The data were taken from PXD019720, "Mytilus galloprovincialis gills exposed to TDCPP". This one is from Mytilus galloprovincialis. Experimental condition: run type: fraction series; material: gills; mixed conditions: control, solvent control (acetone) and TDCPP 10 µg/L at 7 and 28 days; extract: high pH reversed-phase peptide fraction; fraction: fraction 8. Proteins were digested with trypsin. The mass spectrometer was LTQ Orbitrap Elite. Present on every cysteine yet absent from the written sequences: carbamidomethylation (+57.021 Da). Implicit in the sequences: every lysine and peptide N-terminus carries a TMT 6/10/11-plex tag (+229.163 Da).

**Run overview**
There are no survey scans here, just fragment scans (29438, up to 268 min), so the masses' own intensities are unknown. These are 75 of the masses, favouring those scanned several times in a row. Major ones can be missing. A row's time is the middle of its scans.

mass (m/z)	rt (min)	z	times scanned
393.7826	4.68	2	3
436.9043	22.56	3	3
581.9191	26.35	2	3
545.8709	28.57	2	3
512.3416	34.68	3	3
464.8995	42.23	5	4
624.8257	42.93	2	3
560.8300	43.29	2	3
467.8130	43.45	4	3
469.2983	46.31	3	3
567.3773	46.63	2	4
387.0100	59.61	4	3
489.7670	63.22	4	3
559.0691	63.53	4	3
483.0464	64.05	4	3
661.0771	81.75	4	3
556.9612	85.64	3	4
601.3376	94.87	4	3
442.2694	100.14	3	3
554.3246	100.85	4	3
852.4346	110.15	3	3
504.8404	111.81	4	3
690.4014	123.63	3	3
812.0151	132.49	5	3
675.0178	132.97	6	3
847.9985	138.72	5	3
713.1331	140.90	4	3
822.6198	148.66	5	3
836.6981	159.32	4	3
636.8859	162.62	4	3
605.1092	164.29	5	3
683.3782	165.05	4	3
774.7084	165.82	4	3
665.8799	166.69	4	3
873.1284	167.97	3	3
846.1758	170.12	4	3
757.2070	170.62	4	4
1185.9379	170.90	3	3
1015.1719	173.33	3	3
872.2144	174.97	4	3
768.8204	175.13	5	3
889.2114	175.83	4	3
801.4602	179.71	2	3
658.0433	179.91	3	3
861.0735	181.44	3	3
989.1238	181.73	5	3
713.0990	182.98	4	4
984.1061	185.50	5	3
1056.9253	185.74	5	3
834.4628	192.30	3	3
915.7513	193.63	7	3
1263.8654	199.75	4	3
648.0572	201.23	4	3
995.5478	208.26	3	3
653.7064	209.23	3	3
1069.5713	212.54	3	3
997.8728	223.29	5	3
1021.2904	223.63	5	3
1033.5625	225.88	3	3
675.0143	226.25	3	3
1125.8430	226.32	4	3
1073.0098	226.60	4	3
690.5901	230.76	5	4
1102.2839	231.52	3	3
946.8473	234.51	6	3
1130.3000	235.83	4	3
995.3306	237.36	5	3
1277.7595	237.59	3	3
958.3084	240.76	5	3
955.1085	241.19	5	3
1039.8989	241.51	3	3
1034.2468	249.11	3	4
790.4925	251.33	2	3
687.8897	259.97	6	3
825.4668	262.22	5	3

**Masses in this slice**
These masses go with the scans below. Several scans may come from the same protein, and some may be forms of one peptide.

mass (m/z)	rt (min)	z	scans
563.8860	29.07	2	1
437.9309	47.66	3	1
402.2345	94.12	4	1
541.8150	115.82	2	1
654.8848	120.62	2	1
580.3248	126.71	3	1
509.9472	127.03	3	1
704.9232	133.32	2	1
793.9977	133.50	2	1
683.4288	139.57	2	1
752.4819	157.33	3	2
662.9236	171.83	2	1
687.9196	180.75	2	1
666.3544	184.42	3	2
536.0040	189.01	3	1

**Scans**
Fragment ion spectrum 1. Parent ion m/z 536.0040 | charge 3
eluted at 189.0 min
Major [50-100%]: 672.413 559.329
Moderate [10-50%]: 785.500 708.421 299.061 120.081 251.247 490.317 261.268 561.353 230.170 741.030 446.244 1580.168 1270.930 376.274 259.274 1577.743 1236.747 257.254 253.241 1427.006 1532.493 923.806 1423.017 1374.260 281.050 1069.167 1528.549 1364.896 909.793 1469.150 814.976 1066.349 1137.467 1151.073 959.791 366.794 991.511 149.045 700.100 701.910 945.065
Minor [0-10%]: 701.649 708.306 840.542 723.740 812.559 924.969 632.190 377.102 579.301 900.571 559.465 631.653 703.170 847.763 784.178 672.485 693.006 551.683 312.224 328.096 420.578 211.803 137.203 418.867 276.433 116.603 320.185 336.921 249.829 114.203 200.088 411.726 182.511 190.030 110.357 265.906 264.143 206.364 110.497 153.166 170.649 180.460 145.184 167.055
Candidates:
1. DTIILIFANK: very high, 99%
Source protein: ADP-ribosylation factor 6 (MGAL_10B039257, A0A8B6EIX8)
Assigned peaks: 120.081 -> F immonium, 230.170 -> cleaved tag, 376.274 -> y1, 446.244 -> b2, 490.317 -> y2, 559.329 -> b3, 561.353 -> y3, 672.413 -> b4, 708.421 -> y4, 785.500 -> b5

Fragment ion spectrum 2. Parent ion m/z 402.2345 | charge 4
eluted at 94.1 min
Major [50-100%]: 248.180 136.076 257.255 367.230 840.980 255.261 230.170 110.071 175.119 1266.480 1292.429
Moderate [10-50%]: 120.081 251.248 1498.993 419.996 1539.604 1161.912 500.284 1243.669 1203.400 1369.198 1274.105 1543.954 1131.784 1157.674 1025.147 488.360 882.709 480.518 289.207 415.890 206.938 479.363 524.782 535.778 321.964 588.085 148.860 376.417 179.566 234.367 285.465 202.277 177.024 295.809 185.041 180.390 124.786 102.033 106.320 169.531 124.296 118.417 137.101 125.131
Candidates: no peptide assigned

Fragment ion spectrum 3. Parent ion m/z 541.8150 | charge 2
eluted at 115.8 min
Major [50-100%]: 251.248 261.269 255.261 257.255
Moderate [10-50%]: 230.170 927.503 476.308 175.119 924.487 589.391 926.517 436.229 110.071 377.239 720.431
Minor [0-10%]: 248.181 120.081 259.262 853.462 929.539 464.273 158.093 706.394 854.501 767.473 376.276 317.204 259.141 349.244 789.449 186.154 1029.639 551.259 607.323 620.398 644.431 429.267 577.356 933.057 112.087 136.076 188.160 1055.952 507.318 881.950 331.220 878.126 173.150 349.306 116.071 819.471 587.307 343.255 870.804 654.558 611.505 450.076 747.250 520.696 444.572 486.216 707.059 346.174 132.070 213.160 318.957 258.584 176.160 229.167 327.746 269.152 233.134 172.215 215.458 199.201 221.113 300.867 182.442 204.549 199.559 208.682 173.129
Candidates:
1. FVIMSTR: high, 90%
Source protein: Ciliary microtubule inner protein 2C (MGAL_10B076447, A0A8B6CXZ8)
Assigned peaks: 112.087 -> R-17 immonium, 120.081 -> F immonium, 158.093 -> y1-17, 175.119 -> y1, 230.170 -> cleaved tag, 259.141 -> y2-17, 346.174 -> y3-17, 349.244 -> a1, 377.239 -> b1, 476.308 -> b2, 589.391 -> b3, 607.323 -> y5, 706.394 -> y6, 720.431 -> b4, 789.449 -> b5-18

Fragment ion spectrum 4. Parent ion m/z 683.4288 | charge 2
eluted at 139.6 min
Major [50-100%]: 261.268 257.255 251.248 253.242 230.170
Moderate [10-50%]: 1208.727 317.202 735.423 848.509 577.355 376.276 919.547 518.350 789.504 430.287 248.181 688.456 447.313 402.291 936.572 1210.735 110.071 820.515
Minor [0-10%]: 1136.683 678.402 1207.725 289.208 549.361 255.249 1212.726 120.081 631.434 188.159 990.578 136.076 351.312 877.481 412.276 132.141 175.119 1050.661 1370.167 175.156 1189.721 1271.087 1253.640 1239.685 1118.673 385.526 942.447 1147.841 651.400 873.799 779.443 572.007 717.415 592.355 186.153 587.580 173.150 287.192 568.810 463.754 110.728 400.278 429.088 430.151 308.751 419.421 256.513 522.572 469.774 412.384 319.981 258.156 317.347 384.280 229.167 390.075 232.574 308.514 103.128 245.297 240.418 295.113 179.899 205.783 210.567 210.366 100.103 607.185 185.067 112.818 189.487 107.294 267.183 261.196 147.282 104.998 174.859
Candidates:
1. SLFTGLAAK: very high, 99%
Source protein: NAD(P)H oxidase (H2O2-forming) (MGAL_10B090349, A0A8B6GX76)
Assigned peaks: 120.081 -> F immonium, 230.170 -> cleaved tag, 289.208 -> a1, 317.202 -> b1, 376.276 -> y1, 402.291 -> a2, 412.276 -> b2-18, 430.287 -> b2, 447.313 -> y2, 518.350 -> y3, 549.361 -> a3, 577.355 -> b3, 631.434 -> y4, 678.402 -> b4, 688.456 -> y5, 717.415 -> b5-18, 735.423 -> b5, 789.504 -> y6, 820.515 -> a6, 848.509 -> b6, 919.547 -> b7, 936.572 -> y7, 990.578 -> b8

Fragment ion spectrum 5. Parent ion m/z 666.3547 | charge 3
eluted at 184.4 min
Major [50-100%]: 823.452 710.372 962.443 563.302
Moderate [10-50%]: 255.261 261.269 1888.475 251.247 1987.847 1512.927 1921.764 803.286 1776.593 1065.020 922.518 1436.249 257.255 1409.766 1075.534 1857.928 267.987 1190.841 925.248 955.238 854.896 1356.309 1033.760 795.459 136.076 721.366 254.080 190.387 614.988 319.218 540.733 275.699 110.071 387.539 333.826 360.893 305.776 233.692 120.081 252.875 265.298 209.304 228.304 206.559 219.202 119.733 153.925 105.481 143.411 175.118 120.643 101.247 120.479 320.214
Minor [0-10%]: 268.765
Candidates:
1. AFDFIVIGGGSGGLACAR: high, 90%
Source protein: Glutathione reductase (MGAL_10B029158, A0A8B6DU33)
Assigned peaks: 120.081 -> F immonium, 175.118 -> y1, 563.302 -> b3, 710.372 -> b4, 795.459 -> a5, 823.452 -> b5, 922.518 -> b6, 962.443 -> y11, 1075.534 -> y12

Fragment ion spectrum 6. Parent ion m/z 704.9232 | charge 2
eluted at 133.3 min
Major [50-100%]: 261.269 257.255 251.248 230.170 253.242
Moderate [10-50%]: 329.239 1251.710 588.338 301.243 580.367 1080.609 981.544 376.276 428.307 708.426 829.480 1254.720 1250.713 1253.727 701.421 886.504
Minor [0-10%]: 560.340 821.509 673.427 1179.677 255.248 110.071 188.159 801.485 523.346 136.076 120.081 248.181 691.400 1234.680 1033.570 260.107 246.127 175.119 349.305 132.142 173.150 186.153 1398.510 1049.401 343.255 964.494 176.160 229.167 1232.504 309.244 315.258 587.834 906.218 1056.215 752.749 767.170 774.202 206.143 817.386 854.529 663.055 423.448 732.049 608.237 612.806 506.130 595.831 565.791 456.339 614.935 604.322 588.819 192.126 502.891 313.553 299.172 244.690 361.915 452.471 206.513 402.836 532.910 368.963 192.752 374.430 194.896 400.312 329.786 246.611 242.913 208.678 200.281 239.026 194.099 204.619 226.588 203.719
Candidates:
1. VVCLQGFK: very high, 99%
Source protein: NAD(P)H oxidase (H2O2-forming) (MGAL_10B090349, A0A8B6GX76)
Assigned peaks: 120.081 -> F immonium, 230.170 -> cleaved tag, 299.172 -> LQG internal, 301.243 -> a1, 329.239 -> b1, 376.276 -> y1, 400.312 -> a2, 428.307 -> b2, 523.346 -> y2, 560.340 -> a3, 580.367 -> y3, 588.338 -> b3, 673.427 -> a4, 691.400 -> y4-17, 701.421 -> b4, 708.426 -> y4, 801.485 -> a5, 821.509 -> y5, 829.480 -> b5, 886.504 -> b6, 981.544 -> y6, 1033.570 -> b7, 1080.609 -> y7

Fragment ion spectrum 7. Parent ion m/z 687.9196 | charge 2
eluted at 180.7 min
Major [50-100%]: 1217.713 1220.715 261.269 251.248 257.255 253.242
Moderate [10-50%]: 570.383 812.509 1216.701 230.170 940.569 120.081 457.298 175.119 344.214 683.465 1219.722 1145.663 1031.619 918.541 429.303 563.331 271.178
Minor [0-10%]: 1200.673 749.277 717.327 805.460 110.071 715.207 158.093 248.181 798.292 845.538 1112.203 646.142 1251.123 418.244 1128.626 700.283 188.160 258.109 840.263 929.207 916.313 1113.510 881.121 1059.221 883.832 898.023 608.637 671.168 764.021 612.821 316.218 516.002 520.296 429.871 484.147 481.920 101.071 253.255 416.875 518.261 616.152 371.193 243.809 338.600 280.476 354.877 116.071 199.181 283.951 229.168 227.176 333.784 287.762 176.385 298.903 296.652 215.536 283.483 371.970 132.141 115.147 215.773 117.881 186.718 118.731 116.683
Candidates:
1. NILLEQFLR: very high, 99%
Source protein: NAD(P)H oxidase (H2O2-forming) (MGAL_10B090349, A0A8B6GX76)
Assigned peaks: 101.071 -> Q immonium, 120.081 -> F immonium, 158.093 -> y1-17, 175.119 -> y1, 230.170 -> cleaved tag, 271.178 -> y2-17, 316.218 -> a1, 344.214 -> b1, 371.193 -> LEQ internal, 418.244 -> y3-17, 429.303 -> a2, 457.298 -> b2, 518.261 -> LEQF internal, 563.331 -> y4, 570.383 -> b3, 683.465 -> b4, 805.460 -> y6, 812.509 -> b5, 918.541 -> y7, 940.569 -> b6, 1031.619 -> y8

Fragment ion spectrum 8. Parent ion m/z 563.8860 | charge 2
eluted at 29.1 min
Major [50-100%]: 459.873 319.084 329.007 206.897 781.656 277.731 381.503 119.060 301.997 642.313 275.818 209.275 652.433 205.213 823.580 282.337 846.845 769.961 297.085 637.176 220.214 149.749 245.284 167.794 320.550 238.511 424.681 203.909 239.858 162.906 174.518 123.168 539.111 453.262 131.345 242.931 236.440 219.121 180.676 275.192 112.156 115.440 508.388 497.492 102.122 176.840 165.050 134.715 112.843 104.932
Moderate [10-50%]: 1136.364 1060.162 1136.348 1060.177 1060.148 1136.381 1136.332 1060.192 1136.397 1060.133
Candidates: no reliable match

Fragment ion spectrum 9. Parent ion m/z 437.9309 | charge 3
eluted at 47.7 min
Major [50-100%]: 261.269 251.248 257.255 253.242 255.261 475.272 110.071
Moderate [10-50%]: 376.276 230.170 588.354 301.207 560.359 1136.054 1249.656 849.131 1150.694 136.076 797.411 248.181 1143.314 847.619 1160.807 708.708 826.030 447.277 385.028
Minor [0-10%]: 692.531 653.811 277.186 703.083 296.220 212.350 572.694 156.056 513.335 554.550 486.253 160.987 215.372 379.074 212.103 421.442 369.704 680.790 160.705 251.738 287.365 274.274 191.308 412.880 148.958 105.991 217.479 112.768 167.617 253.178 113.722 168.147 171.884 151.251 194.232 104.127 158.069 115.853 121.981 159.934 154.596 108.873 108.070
Candidates:
1. ASSLPNHK: moderate, 65%
2. something else: very low, 35%
Source protein: Dynein axonemal heavy chain 7 (MGAL_10B059751, A0A8B6GAC6), if the peptide is right
Assigned peaks: 110.071 -> H immonium, 230.170 -> cleaved tag, 301.207 -> b1, 376.276 -> y1, 447.277 -> a3, 475.272 -> b3, 513.335 -> y2, 560.359 -> a4, 588.354 -> b4

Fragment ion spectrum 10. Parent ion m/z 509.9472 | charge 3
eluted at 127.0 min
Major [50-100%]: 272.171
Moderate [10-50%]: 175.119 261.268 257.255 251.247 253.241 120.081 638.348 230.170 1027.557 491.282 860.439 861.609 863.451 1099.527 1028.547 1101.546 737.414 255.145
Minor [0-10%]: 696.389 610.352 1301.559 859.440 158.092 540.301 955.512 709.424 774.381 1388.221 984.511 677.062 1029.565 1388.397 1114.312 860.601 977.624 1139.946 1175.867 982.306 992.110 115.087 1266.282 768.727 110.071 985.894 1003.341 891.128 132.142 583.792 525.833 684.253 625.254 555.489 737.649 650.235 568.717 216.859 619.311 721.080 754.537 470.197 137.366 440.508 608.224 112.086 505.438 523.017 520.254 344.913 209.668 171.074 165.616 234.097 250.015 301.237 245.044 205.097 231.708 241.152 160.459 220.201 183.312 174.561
Candidates:
1. GFGFVTFRDPR: moderate, 75%
2. something else: very low, 25%
Source protein: RNA-binding protein Musashi (MGAL_10B071074, A0A8B6E2E1), if the peptide is right
Assigned peaks: 112.086 -> R-17 immonium, 120.081 -> F immonium, 158.092 -> y1-17, 175.119 -> y1, 230.170 -> cleaved tag, 255.145 -> y2-17, 272.171 -> y2, 491.282 -> b3, 520.254 -> TFRD internal, 610.352 -> a4, 638.348 -> b4, 709.424 -> a5, 737.414 -> b5, 774.381 -> y6-17

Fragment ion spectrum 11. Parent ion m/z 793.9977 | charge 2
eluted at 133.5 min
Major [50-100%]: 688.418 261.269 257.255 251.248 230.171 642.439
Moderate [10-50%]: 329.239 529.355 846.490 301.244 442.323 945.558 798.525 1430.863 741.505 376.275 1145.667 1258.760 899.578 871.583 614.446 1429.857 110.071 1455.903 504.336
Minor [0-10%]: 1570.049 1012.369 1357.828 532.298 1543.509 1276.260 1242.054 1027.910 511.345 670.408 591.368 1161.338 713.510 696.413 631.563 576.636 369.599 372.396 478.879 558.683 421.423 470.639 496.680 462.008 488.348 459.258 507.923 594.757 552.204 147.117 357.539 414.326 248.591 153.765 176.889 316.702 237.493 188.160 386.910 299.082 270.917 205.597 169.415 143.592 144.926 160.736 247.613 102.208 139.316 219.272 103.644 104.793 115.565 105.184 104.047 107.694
Candidates:
1. VLSLVGTPSQK: very high, 99%
Source protein: mitogen-activated protein kinase (V9P9M1)
Assigned peaks: 230.171 -> cleaved tag, 301.244 -> a1, 329.239 -> b1, 376.275 -> y1, 414.326 -> a2, 442.323 -> b2, 504.336 -> y2, 511.345 -> b3-18, 529.355 -> b3, 591.368 -> y3, 614.446 -> a4, 642.439 -> b4, 670.408 -> y4-18, 688.418 -> y4, 713.510 -> a5, 741.505 -> b5, 798.525 -> b6, 846.490 -> y6, 871.583 -> a7, 899.578 -> b7, 945.558 -> y7, 1145.667 -> y9, 1258.760 -> y10

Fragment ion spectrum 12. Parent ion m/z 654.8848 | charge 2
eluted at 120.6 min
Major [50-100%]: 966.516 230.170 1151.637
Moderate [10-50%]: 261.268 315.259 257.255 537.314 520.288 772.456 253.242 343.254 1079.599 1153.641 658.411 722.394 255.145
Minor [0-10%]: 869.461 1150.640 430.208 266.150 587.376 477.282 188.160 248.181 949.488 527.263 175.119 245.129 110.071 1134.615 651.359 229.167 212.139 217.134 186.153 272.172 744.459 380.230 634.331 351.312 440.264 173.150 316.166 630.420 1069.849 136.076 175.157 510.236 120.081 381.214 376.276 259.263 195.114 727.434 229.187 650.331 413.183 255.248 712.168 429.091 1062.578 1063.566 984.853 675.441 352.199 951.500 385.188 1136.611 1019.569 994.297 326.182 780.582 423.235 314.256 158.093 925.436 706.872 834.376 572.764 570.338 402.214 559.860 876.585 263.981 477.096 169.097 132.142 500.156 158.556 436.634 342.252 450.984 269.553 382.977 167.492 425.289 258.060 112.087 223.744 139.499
Candidates:
1. LPFANPPAPR: very high, 99%
Source protein: NAD(P)H oxidase (H2O2-forming) (MGAL_10B090349, A0A8B6GX76)
Assigned peaks: 112.087 -> R-17 immonium, 120.081 -> F immonium, 158.093 -> y1-17, 169.097 -> PA internal, 175.119 -> y1, 195.114 -> PP internal, 217.134 -> PF-28 internal, 230.170 -> cleaved tag, 245.129 -> PF internal, 255.145 -> y2-17, 266.150 -> PPA internal, 272.172 -> y2, 315.259 -> a1, 316.166 -> PFA internal, 326.182 -> y6^2, 343.254 -> b1, 423.235 -> y4-17, 430.208 -> PFAN internal, 440.264 -> y4, 520.288 -> y5-17, 527.263 -> PFANP internal, 537.314 -> y5, 587.376 -> b3, 630.420 -> a4, 634.331 -> y6-17, 651.359 -> y6, 658.411 -> b4, 722.394 -> y7, 744.459 -> a5, 772.456 -> b5, 869.461 -> y8, 949.488 -> y9-17, 966.516 -> y9

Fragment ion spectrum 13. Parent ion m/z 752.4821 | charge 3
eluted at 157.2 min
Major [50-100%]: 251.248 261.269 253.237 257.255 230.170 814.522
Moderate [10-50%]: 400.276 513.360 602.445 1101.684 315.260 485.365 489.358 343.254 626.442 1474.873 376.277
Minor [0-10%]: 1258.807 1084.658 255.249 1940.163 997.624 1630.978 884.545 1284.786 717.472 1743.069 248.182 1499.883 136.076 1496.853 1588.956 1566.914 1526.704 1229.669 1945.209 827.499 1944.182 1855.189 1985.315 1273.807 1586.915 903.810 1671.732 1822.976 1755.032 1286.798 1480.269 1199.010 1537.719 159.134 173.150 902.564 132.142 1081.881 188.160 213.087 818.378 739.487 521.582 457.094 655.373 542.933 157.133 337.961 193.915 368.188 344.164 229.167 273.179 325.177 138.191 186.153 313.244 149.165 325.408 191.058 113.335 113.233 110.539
Candidates:
1. IGIIGGSGLSKPDILK: very high, 99%
Source protein: S-methyl-5'-thioadenosine phosphorylase (MGAL_10B008149, A0A8B6EJH7)
Assigned peaks: 230.170 -> cleaved tag, 315.260 -> a1, 343.254 -> b1, 376.277 -> y1, 400.276 -> b2, 485.365 -> a3, 489.358 -> y2, 513.360 -> b3, 602.445 -> y3, 626.442 -> b4, 717.472 -> y4, 814.522 -> y5, 827.499 -> b13^2, 884.545 -> b8, 997.624 -> b9, 1084.658 -> b10, 1258.807 -> y7, 1743.069 -> y13

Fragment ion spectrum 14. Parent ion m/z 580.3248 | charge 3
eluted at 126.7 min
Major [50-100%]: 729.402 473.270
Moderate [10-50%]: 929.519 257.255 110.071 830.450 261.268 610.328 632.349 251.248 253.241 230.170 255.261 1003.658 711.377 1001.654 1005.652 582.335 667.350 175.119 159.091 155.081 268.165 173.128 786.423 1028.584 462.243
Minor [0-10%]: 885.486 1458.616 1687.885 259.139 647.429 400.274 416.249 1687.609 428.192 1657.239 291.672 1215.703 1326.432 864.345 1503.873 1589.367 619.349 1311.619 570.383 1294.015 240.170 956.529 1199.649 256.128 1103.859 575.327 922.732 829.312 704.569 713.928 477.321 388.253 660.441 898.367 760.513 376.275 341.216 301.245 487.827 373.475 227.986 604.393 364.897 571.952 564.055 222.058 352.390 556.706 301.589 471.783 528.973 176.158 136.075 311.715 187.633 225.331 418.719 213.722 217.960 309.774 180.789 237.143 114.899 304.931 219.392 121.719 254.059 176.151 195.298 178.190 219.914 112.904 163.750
Candidates:
1. WGHTVVTPGIWTR: very high, 99%
Source protein: NAD(P)H oxidase (H2O2-forming) (MGAL_10B090349, A0A8B6GX76)
Assigned peaks: 110.071 -> H immonium, 155.081 -> PG internal, 159.091 -> W immonium, 175.119 -> y1, 230.170 -> cleaved tag, 256.128 -> TPG internal, 259.139 -> y2-17, 268.165 -> PGI internal, 388.253 -> a1, 416.249 -> b1, 462.243 -> y3, 473.270 -> b2, 575.327 -> y4, 582.335 -> a3, 610.328 -> b3, 632.349 -> y5, 711.377 -> b4, 729.402 -> y6, 830.450 -> y7, 929.519 -> y8, 1028.584 -> y9

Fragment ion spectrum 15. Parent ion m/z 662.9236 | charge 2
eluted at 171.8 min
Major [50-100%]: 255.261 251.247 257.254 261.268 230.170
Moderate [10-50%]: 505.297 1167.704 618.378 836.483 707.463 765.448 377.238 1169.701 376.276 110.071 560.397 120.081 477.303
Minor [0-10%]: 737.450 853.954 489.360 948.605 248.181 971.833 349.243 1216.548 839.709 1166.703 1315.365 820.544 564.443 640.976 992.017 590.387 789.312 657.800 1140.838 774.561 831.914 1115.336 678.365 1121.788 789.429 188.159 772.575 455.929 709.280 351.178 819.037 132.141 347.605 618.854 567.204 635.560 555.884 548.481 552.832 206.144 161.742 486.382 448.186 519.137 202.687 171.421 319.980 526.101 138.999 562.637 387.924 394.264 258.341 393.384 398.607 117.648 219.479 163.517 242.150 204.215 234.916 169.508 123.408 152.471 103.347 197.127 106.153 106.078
Candidates:
1. FQIFALK: very high, 99%
Source protein: KY-like immunoglobulin-like domain-containing protein (MGAL_10B048106, A0A8B6CNV4)
Assigned peaks: 120.081 -> F immonium, 230.170 -> cleaved tag, 349.243 -> a1, 376.276 -> y1, 377.238 -> b1, 477.303 -> a2, 489.360 -> y2, 505.297 -> b2, 560.397 -> y3, 590.387 -> a3, 618.378 -> b3, 707.463 -> y4, 737.450 -> a4, 765.448 -> b4, 820.544 -> y5, 836.483 -> b5, 948.605 -> y6

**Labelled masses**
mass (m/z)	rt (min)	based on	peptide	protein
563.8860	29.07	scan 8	unknown	-
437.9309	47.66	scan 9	ASSLPNHK (uncertain)	Dynein axonemal heavy chain 7 (A0A8B6GAC6), if the peptide is right
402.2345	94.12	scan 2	unknown	-
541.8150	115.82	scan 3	FVIMSTR	Ciliary microtubule inner protein 2C (A0A8B6CXZ8)
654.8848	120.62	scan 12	LPFANPPAPR	NAD(P)H oxidase (H2O2-forming) (A0A8B6GX76)
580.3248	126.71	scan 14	WGHTVVTPGIWTR	NAD(P)H oxidase (H2O2-forming) (A0A8B6GX76)
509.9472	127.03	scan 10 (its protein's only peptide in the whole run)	GFGFVTFRDPR (uncertain)	RNA-binding protein Musashi (A0A8B6E2E1), if the peptide is right (rests on one peptide)
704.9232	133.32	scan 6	VVCLQGFK	NAD(P)H oxidase (H2O2-forming) (A0A8B6GX76)
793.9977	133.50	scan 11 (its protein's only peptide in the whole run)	VLSLVGTPSQK	mitogen-activated protein kinase (V9P9M1) (rests on one peptide)
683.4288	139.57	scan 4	SLFTGLAAK	NAD(P)H oxidase (H2O2-forming) (A0A8B6GX76)
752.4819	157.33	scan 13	IGIIGGSGLSKPDILK	S-methyl-5'-thioadenosine phosphorylase (A0A8B6EJH7)
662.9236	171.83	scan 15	FQIFALK	KY-like immunoglobulin-like domain-containing protein (A0A8B6CNV4)
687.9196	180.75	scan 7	NILLEQFLR	NAD(P)H oxidase (H2O2-forming) (A0A8B6GX76)
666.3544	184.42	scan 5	AFDFIVIGGGSGGLACAR	Glutathione reductase (A0A8B6DU33)
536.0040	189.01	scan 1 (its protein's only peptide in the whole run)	DTIILIFANK	ADP-ribosylation factor 6 (A0A8B6EIX8) (rests on one peptide)

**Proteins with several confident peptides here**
- Scans 4, 6, 7, 12 and 14: 5 peptides of NAD(P)H oxidase (H2O2-forming) (MGAL_10B090349, A0A8B6GX76). These scans cover residues 213-222, 354-366, 536-544, 823-830 and 1501-1509 of its 1571 residues.